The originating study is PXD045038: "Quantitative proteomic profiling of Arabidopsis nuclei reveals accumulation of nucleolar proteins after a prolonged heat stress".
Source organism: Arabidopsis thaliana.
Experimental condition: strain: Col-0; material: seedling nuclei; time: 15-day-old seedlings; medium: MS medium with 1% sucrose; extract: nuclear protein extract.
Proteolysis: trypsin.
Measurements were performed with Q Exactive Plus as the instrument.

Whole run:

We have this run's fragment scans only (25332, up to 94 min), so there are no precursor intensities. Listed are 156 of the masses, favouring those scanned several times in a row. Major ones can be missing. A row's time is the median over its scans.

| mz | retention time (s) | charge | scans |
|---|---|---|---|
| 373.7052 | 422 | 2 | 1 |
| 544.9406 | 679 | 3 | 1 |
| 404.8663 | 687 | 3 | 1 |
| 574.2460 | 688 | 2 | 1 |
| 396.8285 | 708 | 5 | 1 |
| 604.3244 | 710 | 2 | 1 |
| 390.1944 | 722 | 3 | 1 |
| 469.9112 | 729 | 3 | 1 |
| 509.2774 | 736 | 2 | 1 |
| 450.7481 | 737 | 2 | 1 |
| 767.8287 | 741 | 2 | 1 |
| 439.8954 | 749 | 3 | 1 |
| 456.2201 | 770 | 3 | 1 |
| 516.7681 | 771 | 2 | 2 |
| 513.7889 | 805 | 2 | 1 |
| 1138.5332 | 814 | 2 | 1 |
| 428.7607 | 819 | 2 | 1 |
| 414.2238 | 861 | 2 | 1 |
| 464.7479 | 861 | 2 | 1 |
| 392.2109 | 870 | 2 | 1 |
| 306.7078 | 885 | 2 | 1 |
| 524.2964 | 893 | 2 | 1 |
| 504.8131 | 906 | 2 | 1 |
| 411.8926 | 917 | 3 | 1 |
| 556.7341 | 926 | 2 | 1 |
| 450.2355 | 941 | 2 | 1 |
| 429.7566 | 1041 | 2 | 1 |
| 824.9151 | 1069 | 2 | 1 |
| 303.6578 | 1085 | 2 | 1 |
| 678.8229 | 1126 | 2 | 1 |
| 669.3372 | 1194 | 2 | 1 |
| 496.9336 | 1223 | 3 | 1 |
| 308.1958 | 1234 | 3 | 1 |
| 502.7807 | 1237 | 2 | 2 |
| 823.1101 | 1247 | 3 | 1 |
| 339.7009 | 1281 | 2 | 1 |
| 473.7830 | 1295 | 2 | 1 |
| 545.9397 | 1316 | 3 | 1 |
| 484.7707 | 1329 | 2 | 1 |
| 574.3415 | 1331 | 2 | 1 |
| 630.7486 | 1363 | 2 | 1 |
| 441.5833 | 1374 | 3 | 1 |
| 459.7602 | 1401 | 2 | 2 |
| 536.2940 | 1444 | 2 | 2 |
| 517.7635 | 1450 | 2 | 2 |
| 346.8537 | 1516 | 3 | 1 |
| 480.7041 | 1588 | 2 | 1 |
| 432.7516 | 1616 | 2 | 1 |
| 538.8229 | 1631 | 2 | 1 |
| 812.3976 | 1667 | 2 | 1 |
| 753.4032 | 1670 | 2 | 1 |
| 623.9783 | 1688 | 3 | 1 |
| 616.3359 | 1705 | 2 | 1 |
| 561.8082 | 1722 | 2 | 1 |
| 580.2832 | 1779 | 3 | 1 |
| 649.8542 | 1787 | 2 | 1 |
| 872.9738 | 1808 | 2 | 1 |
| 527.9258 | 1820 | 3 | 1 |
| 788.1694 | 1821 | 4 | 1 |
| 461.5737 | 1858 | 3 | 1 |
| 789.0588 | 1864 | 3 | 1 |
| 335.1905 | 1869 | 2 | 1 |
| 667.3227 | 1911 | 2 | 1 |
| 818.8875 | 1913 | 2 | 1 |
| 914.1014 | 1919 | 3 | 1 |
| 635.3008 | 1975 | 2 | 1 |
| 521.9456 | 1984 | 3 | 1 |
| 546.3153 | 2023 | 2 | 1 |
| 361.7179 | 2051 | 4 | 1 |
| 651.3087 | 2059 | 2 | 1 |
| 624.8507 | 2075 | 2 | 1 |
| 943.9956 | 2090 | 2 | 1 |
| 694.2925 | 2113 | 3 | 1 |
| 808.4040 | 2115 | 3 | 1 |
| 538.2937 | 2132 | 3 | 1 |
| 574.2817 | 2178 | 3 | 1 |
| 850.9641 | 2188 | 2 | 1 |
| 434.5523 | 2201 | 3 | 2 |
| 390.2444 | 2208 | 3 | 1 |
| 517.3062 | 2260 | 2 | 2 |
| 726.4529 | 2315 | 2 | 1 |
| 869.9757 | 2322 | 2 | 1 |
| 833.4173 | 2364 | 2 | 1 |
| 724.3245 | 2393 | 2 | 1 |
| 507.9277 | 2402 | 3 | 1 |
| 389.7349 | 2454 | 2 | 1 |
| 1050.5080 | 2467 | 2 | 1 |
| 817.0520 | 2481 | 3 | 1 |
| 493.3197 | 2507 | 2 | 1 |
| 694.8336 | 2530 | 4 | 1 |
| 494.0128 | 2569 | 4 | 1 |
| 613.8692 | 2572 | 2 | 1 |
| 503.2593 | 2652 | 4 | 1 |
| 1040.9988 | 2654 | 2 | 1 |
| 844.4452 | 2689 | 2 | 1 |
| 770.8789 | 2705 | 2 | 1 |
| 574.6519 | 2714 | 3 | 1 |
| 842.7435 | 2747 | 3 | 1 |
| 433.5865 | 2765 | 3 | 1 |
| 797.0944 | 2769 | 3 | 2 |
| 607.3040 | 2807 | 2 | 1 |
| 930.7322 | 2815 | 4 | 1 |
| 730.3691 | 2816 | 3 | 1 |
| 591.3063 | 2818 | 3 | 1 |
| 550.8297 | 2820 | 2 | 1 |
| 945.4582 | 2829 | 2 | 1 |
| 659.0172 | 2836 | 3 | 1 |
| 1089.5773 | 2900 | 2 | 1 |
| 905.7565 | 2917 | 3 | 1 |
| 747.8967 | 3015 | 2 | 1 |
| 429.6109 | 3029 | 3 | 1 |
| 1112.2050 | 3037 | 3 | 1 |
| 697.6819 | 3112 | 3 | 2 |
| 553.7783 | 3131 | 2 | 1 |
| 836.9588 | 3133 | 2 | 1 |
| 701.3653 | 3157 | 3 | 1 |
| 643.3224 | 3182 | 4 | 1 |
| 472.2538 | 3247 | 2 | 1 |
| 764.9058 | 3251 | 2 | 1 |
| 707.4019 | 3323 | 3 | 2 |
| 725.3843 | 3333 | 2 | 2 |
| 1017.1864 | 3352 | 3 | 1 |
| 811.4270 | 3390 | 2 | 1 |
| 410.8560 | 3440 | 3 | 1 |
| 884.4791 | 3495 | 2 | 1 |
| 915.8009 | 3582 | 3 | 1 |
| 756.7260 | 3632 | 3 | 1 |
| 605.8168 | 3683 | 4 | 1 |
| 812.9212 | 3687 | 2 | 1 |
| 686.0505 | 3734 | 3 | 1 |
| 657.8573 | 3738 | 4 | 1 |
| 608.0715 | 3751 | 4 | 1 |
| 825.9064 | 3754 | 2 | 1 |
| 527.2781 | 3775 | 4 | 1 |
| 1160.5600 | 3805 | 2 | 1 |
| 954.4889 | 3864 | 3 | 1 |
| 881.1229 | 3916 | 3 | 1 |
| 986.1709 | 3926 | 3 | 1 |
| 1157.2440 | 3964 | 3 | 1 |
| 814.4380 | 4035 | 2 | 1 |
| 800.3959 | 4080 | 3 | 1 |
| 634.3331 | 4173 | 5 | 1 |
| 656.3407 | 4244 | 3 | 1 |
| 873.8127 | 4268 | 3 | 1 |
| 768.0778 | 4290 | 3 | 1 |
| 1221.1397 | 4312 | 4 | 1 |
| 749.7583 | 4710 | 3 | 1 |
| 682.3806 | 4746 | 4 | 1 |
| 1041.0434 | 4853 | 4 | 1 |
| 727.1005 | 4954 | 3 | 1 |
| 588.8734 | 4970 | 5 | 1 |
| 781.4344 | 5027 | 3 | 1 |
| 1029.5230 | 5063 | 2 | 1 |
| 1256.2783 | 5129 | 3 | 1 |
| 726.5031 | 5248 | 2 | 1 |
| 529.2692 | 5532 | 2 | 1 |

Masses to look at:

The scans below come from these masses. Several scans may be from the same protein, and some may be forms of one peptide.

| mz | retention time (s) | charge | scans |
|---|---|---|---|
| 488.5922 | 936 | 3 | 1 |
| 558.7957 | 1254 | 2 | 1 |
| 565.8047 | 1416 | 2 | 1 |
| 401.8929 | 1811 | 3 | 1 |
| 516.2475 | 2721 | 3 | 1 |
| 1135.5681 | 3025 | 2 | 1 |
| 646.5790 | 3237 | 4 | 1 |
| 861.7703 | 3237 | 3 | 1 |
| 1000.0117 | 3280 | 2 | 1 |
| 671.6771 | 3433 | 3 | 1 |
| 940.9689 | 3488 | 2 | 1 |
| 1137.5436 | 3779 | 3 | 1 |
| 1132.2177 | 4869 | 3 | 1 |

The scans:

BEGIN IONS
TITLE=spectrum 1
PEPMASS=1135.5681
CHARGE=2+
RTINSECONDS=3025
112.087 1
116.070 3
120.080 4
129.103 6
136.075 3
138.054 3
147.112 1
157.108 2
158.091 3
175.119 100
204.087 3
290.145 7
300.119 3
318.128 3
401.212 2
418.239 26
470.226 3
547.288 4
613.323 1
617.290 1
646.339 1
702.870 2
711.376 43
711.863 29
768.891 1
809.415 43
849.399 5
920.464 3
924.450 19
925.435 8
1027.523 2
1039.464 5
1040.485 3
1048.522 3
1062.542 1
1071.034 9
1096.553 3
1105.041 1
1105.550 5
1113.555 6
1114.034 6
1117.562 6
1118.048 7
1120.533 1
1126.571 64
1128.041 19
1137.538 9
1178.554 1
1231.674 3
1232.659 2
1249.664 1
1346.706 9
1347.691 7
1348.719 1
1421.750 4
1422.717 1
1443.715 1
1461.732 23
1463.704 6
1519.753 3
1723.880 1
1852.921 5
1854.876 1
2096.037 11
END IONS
What each peak is:
ion	m/z
y1	175.12
y2	290.15
y3	418.24
y4	547.29
y5	646.34
y6	809.42
y7	924.45
y8	1039.46
y11	1421.75
y11^2	711.38
y12^2	768.89
y15^2	920.46
y17^2	1027.52
y18^2	1071.03
b3	318.13
b8	849.40
b11	1231.67
b12	1346.71
b13	1461.73
b15	1723.88
b16	1852.92
b18	2096.04
b18^2	1048.52
y1-H2O	157.11
y1-NH3	158.09
y3-NH3	401.21
y9-NH3	1178.55
y11-NH3^2	702.87
y12-NH3	1519.75
y18-NH3^2	1062.54
b3-H2O	300.12
b5-H2O	470.23
b6-H2O	617.29
b13-H2O	1443.72
precursor-H2O^2	1126.57
imm. R-NH3	112.09
imm. F	120.08
imm. Y	136.08
Best hit: ESTLGFVDLLRDDYVEKDR
Reliability: 0.99
Lower-ranked matches: none close

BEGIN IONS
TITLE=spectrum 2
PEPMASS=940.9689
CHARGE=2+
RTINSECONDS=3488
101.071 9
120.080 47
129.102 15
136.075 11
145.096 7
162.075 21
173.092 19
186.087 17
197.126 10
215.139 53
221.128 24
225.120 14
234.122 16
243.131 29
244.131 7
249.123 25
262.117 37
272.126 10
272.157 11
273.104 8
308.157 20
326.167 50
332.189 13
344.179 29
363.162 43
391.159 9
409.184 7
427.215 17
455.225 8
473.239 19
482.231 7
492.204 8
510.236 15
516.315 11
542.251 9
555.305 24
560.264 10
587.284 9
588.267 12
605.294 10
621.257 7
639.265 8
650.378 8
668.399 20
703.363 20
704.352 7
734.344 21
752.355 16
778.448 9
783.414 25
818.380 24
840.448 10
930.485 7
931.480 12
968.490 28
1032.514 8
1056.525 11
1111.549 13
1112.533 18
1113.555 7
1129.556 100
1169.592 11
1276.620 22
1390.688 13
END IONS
What each peak is:
ion	m/z
y1	162.08
y6	703.36
y7	818.38
y8	931.48
y9	1032.51
y10	1129.56
y11	1276.62
y12	1390.69
b2	243.13
b3	344.18
b5	605.29
b6	752.36
y2-H2O	272.13
y2-NH3	273.10
y10-H2O	1111.55
y10-NH3	1112.53
b2-H2O	225.12
b3-H2O	326.17
b4-H2O	473.24
b5-H2O	587.28
b5-NH3	588.27
b6-H2O	734.34
a2	215.14
internal-GQ	186.09
internal-TF-CO	221.13
internal-FN-CO	234.12
internal-TF	249.12
internal-FN	262.12
internal-TFN	363.16
internal-FNF	409.18
internal-PTID	427.22
imm. Q	101.07
imm. F	120.08
Best hit: EITFNFPTIDKLDGQE[Methyl]
Reliability: 0.90
Lower-ranked matches: none close

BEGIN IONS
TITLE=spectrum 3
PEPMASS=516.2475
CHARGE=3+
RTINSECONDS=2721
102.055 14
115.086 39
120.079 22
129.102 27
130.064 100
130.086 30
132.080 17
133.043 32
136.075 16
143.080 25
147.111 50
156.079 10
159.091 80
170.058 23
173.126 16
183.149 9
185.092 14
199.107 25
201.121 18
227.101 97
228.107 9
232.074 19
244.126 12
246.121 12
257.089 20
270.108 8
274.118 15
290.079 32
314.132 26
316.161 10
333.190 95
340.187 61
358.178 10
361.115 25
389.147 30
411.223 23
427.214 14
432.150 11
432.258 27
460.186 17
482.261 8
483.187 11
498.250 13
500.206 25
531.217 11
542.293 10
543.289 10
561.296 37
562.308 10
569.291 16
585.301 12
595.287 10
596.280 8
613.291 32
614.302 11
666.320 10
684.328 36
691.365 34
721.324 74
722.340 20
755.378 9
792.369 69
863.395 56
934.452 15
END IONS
What each peak is:
ion	m/z
y1	147.11
y2	333.19
y3	432.26
y4	561.30
y5	721.32
y6	792.37
y7	863.40
y8	934.45
b2	274.12
b4	500.21
b5	613.29
b6	684.33
b7	755.38
y1-H2O	129.10
y1-NH3	130.09
y2-NH3	316.16
y4-H2O	543.29
b5-H2O	595.29
b6-H2O	666.32
a2	246.12
a5	585.30
internal-AA-CO	115.09
internal-AA	143.08
internal-SP	185.09
internal-PE-CO	199.11
internal-PE	227.10
internal-AC[Carbamidomethyl]	232.07
internal-C[Carbamidomethyl]E	290.08
internal-SPE	314.13
internal-AC[Carbamidomethyl]E	361.12
internal-C[Carbamidomethyl]EV	389.15
internal-PELA	411.22
internal-SPEL	427.21
internal-AAC[Carbamidomethyl]E	432.15
imm. E	102.06
imm. C(cam)	133.04
imm. W	159.09
Best hit: WSPELAAAC[Carbamidomethyl]EVWK
Reliability: 0.99
Lower-ranked matches: none close

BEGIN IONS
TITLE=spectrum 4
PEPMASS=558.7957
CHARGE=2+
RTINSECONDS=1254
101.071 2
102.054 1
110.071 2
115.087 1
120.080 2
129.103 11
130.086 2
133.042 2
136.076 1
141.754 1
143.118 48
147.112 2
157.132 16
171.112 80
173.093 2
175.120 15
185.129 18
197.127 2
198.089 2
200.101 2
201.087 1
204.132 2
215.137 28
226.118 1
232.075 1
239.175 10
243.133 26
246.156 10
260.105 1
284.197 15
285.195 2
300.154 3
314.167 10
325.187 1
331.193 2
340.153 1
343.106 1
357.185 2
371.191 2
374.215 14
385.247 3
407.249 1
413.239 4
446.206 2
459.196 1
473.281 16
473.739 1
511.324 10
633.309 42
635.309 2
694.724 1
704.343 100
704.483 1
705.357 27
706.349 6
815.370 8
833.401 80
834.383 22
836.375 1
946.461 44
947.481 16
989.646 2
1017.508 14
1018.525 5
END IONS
What each peak is:
ion	m/z
y1	175.12
y2	246.16
y3	374.22
y4	473.28
y5	633.31
y6	704.34
y7	833.40
y8	946.46
y8^2	473.74
y9	1017.51
b2	171.11
b3	284.20
b4	413.24
y3-NH3	357.19
y7-H2O	815.37
a2	143.12
internal-AL-CO	157.13
internal-EA-CO	173.09
internal-AL	185.13
internal-QA	200.10
internal-EA	201.09
internal-LE-CO	215.14
internal-AC[Carbamidomethyl]	232.08
internal-LE	243.13
internal-C[Carbamidomethyl]V	260.11
internal-ALE	314.17
imm. Q	101.07
imm. E	102.05
imm. C(cam)	133.04
Best hit: VALEAC[Carbamidomethyl]VQAR
Reliability: 0.99
Lower-ranked matches: none close

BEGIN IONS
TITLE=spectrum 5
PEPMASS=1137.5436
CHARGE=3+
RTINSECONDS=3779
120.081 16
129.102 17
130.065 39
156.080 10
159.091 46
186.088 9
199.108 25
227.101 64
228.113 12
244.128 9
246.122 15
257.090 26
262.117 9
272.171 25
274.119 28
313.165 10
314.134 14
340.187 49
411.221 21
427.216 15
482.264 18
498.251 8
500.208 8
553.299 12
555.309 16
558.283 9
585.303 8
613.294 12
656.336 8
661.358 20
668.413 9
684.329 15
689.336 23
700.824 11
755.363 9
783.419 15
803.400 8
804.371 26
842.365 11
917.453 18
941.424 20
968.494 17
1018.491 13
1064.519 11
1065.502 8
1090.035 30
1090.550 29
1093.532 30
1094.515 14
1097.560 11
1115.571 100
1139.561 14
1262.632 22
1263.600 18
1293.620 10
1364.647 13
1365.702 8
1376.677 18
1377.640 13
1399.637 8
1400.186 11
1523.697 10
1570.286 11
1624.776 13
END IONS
What each peak is:
ion	m/z
y6	689.34
y7	804.37
y8	917.45
y9	1018.49
y10	1115.57
y10^2	558.28
y11	1262.63
y12	1376.68
y14	1624.78
y24^2	1399.64
b2	274.12
b4	500.21
b5	613.29
b6	684.33
b7	755.36
y10-H2O	1097.56
y18-H2O^2	1090.04
y18-NH3^2	1090.55
y19-H2O^2	1139.56
a2	246.12
a5	585.30
a6	656.34
internal-GQ	186.09
internal-PT	199.11
internal-PE	227.10
internal-DK	244.13
internal-FN	262.12
internal-SPE	314.13
internal-PEL	340.19
internal-PELA	411.22
internal-SPEL	427.22
internal-PELAAA	553.30
internal-PTIDK	555.31
imm. F	120.08
imm. W	159.09
Best hit: WSPELAAAC[Carbamidomethyl]EVW[Oxidation]KEITFNFPTIDKLDGQE
Reliability: 0.35
Lower-ranked matches: none close

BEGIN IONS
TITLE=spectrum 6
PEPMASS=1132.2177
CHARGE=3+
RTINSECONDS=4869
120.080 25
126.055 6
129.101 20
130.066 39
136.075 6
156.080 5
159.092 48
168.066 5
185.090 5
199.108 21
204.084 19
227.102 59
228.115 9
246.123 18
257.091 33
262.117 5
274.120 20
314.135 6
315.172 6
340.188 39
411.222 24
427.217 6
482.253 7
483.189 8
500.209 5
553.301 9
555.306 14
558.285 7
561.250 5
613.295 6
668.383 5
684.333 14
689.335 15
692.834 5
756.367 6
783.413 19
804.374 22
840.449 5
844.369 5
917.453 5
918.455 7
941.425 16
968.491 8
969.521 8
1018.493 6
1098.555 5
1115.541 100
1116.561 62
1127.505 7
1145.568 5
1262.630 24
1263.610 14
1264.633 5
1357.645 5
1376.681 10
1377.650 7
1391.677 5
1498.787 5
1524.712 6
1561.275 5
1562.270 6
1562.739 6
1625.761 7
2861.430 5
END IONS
Compared with scan 3, this peptide measures about 1847.91 Da heavier. Shared peaks include that scan's b2, b4, b5 and b6.
What each peak is:
ion	m/z
y5	561.25
y6	689.34
y7	804.37
y8	917.45
y9	1018.49
y10	1115.54
y10^2	558.29
y11	1262.63
y12	1376.68
y24^2	1391.68
y27^2	1561.28
b2	274.12
b4	500.21
b5	613.30
b6	684.33
b13-NH3^2	756.37
a2	246.12
internal-SPE	314.14
internal-PEL	340.19
internal-PELA	411.22
internal-SPEL	427.22
imm. F	120.08
imm. W	159.09
Best hit: WSPELAAAC[Carbamidomethyl]EVWKEITFNFPTIDKLDGQE
Reliability: 0.90
Lower-ranked matches: none close

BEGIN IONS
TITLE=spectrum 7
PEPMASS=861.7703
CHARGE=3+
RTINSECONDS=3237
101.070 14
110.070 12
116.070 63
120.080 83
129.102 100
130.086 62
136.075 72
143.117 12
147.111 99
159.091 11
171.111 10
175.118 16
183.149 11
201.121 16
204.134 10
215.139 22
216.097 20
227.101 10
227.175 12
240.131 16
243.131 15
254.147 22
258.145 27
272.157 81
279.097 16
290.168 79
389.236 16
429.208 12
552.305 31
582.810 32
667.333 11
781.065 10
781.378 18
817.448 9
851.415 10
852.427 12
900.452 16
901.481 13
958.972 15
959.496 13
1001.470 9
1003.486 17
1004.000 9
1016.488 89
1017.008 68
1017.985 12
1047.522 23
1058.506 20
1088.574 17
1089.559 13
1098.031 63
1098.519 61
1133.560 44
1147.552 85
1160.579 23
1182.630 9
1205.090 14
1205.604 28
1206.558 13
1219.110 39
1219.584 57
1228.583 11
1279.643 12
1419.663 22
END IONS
What each peak is:
ion	m/z
y1	147.11
y2	290.17
y3	389.24
y4	552.31
y5	667.33
y9^2	582.81
y10	1279.64
b2	243.13
b9	1001.47
b10	1058.51
b13	1419.66
b16^2	901.48
b17^2	958.97
b18^2	1016.49
b19^2	1098.03
b20^2	1147.55
b21^2	1219.11
y1-H2O	129.10
y1-NH3	130.09
y19-H2O^2	1133.56
a2	215.14
a3	272.16
internal-LG-CO	143.12
internal-LG	171.11
internal-LL	227.18
internal-DY	279.10
imm. F	120.08
imm. Y	136.08
Best hit: LEGDRESTLGFVDLLRDDYVE[Methyl]K
Reliability: 0.90
Lower-ranked matches: none close

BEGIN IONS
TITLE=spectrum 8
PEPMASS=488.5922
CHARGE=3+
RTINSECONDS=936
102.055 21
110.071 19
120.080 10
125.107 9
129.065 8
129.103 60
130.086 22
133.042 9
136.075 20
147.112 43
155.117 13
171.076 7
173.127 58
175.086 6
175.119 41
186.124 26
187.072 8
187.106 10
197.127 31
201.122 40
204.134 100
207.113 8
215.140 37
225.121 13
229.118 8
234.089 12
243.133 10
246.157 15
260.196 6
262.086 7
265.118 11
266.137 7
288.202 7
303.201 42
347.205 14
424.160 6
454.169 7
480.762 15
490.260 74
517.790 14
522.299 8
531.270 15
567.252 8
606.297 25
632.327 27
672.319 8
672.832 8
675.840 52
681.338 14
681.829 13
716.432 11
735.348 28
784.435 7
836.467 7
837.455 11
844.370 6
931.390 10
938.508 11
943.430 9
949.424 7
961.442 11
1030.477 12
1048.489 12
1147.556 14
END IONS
What each peak is:
ion	m/z
y1	147.11
y2	204.13
y3	303.20
y8	784.44
y10^2	517.79
y13^2	632.33
y14^2	675.84
b2	201.12
b6	567.25
b10	961.44
y1-H2O	129.10
y1-NH3	130.09
y2-H2O	186.12
y2-NH3	187.11
b10-H2O	943.43
a2	173.13
imm. H	110.07
Best hit: LSGGDHIH[Oxidation]AGTVVGK
Reliability: 0.70
Lower-ranked matches: none close

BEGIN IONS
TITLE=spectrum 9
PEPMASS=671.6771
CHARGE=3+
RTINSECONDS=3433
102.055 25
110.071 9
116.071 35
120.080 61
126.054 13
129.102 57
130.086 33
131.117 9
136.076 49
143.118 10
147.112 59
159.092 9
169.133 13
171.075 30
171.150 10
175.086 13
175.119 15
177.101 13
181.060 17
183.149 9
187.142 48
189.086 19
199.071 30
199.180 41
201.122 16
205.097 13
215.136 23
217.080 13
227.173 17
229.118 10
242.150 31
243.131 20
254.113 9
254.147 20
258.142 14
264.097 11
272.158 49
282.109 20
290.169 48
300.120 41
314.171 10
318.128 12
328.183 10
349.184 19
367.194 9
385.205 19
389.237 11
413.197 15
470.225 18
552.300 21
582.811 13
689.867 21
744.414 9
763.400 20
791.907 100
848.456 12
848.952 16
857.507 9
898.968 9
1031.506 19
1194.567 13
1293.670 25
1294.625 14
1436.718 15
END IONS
Compared with scan 7, this peptide measures about 570.28 Da lighter. Shared peaks include that scan's y1, y2, y3, y4 and y9^2.
What each peak is:
ion	m/z
y1	147.11
y2	290.17
y3	389.24
y4	552.30
y9^2	582.81
y11^2	689.87
y12^2	763.40
y13^2	791.91
y14^2	848.46
y15^2	898.97
b2	217.08
b3	318.13
y1-H2O	129.10
y1-NH3	130.09
y2-H2O	272.16
b2-H2O	199.07
b3-H2O	300.12
b4-H2O	413.20
b5-H2O	470.23
a1	102.06
a2	189.09
internal-GF-CO	177.10
internal-TL-CO	187.14
internal-LL-CO	199.18
internal-DL-CO	201.12
internal-GF	205.10
internal-TL	215.14
internal-LL	227.17
internal-DL	229.12
internal-VE[Methyl]	243.13
internal-VDL	328.18
imm. F	120.08
imm. Y	136.08
y14^2+i	848.95
Best hit: ESTLGFVDLLRDDYVE[Methyl]K
Reliability: 0.90
Lower-ranked matches: none close

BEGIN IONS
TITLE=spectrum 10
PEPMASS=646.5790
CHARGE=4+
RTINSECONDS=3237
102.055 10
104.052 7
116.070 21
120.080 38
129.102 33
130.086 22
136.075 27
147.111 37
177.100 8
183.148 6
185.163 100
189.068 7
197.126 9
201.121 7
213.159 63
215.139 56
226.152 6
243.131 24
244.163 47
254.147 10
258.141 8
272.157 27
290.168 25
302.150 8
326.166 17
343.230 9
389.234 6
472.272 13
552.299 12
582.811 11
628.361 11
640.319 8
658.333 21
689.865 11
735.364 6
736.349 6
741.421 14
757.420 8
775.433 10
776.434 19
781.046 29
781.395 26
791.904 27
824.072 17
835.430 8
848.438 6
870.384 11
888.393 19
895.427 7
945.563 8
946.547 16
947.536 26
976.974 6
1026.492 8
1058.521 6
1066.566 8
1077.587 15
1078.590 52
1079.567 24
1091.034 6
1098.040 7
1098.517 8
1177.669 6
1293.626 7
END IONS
The same neutral mass as scan 7, at another charge and at about the same time. The peaks in common include that scan's b2, b10, b19^2, y1, y2, y3, y4 and y9^2.
What each peak is:
ion	m/z
y1	147.11
y2	290.17
y3	389.23
y4	552.30
y9^2	582.81
y10^2	640.32
y11^2	689.87
y13^2	791.90
y14^2	848.44
y20^3	781.05
y21^3	824.07
b2	243.13
b8	888.39
b10	1058.52
b19^2	1098.04
y1-H2O	129.10
y1-NH3	130.09
b8-H2O	870.38
a2	215.14
a3	272.16
imm. E	102.06
imm. F	120.08
imm. Y	136.08
Best hit: LEGDRESTLGFVDLLRDDYVE[Methyl]K
Reliability: 0.90
Lower-ranked matches: none close

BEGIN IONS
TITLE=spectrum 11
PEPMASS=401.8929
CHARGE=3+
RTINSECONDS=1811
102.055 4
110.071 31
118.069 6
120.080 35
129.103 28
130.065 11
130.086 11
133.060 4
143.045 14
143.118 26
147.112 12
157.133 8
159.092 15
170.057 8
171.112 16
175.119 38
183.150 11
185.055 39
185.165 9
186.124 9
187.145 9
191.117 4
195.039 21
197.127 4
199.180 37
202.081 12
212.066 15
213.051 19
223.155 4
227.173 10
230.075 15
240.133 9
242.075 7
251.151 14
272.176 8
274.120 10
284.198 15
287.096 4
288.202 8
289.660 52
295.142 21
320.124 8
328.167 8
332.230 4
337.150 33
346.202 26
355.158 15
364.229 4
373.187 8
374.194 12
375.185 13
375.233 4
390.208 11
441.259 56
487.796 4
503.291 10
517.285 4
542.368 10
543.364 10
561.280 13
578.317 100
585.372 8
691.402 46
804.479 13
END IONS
What each peak is:
ion	m/z
y1	175.12
y2	328.17
y3	441.26
y4	578.32
y4^2	289.66
y5	691.40
y5^2	346.20
y6	804.48
y8^2	487.80
b2	230.08
b3	287.10
y4-NH3	561.28
b2-H2O	212.07
b2-NH3	213.05
a2	202.08
internal-GL-CO	143.12
internal-GL	171.11
internal-LL-CO	199.18
internal-LH-CO	223.16
internal-LL	227.17
internal-LH	251.15
internal-GLL	284.20
internal-LHIH[Oxidation]	517.29
imm. H	110.07
Best hit: DNGLLLHIH[Oxidation]R
Reliability: 0.75
Lower-ranked matches: none close

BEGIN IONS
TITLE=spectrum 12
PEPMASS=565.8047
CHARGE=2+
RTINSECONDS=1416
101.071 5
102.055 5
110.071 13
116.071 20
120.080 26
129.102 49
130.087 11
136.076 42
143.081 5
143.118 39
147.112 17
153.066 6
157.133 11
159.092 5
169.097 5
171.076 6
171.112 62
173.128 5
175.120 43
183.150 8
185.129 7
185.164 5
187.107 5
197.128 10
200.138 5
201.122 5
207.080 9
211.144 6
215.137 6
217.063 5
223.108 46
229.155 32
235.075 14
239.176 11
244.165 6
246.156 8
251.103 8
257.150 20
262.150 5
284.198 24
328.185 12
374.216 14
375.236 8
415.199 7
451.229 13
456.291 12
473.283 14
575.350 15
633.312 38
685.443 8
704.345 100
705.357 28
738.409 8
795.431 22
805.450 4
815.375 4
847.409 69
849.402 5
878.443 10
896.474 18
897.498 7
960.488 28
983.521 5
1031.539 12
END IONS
Against scan 4, this peptide measures about 14.02 Da heavier. The peaks in common include scan 4's b2, b3, y1, y2, y3, y4, y5 and y6. Shifted by that mass: that scan's y7 to 847.41, y8 to 960.49, y9 to 1031.54.
What each peak is:
ion	m/z
y1	175.12
y2	246.16
y3	374.22
y4	473.28
y5	633.31
y6	704.35
y7	847.41
y8	960.49
y9	1031.54
b2	171.11
b3	284.20
y7-H2O^2	415.20
a2	143.12
internal-AL-CO	157.13
internal-AL	185.13
internal-LE[Methyl]-CO	229.16
internal-LE[Methyl]	257.15
internal-ALE[Methyl]	328.19
imm. Q	101.07
Best hit: VALE[Methyl]AC[Carbamidomethyl]VQAR
Reliability: 0.90
Lower-ranked matches: none close

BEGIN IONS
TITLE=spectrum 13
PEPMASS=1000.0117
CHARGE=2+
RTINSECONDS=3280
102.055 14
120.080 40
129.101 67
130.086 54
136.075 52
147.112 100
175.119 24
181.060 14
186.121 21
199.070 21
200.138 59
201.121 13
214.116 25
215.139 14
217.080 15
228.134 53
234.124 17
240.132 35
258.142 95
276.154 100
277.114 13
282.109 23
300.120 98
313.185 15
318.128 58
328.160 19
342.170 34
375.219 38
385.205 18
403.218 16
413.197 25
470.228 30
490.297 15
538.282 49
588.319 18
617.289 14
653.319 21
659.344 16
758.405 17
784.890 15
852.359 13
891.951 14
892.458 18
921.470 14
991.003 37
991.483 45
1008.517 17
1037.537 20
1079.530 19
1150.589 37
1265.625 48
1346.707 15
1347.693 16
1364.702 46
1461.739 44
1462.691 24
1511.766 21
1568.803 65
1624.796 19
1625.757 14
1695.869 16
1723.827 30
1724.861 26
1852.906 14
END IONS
Against scan 9, the neutral mass is about 14.00 Da lighter. Shared peaks include scan 9's b2, b3 and y1. Shifted by that mass, divided by the ion's charge: scan 9's y13^2 to 784.89, y15^2 to 891.95.
What each peak is:
ion	m/z
y1	147.11
y2	276.15
y3	375.22
y4	538.28
y5	653.32
y8	1037.54
y9	1150.59
y10	1265.63
y11	1364.70
y12	1511.77
y13	1568.80
y13^2	784.89
y15^2	891.95
b2	217.08
b3	318.13
b12	1346.71
b13	1461.74
b14	1624.80
b15	1723.83
b16	1852.91
y1-H2O	129.10
y1-NH3	130.09
y2-H2O	258.14
y11-NH3	1347.69
b2-H2O	199.07
b3-H2O	300.12
b4-H2O	413.20
b5-H2O	470.23
b6-H2O	617.29
a1	102.06
precursor-H2O^2	991.00
precursor-NH3^2	991.48
internal-TL	215.14
imm. F	120.08
imm. Y	136.08
y15^2+i	892.46
Best hit: ESTLGFVDLLRDDYVEK
Reliability: 0.99
Lower-ranked matches: none close

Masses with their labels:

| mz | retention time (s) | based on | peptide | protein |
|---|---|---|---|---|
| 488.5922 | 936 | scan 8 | LSGGDHIH[Oxidation]AGTVVGK (uncertain) | rbcL, if the peptide is right |
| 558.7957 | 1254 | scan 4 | VALEAC[Carbamidomethyl]VQAR | rbcL |
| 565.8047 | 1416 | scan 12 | VALE[Methyl]AC[Carbamidomethyl]VQAR | rbcL |
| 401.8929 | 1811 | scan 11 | DNGLLLHIH[Oxidation]R (uncertain) | rbcL, if the peptide is right |
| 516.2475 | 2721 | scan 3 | WSPELAAAC[Carbamidomethyl]EVWK | rbcL |
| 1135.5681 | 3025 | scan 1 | ESTLGFVDLLRDDYVEKDR | rbcL |
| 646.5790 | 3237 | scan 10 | LEGDRESTLGFVDLLRDDYVE[Methyl]K | rbcL |
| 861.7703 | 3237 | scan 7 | LEGDRESTLGFVDLLRDDYVE[Methyl]K | rbcL |
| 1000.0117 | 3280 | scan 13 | ESTLGFVDLLRDDYVEK | rbcL |
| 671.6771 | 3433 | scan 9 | ESTLGFVDLLRDDYVE[Methyl]K | rbcL |
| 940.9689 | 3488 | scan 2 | EITFNFPTIDKLDGQE[Methyl] | rbcL |
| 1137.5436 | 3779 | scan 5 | WSPELAAAC[Carbamidomethyl]EVW[Oxidation]KEITFNFPTIDKLDGQE (only a guess) | rbcL, if the peptide is right |
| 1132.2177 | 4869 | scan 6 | WSPELAAAC[Carbamidomethyl]EVWKEITFNFPTIDKLDGQE | rbcL |

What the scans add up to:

- Scans 1, 2, 3, 4, 6, 7, 9, 10, 12 and 13: 7 peptides of Ribulose bisphosphate carboxylase large chain (rbcL, O03042). These scans cover residues 335-358, 422-431 and 451-479 of its 479 residues. Scans 5, 8 and 11 may belong here too.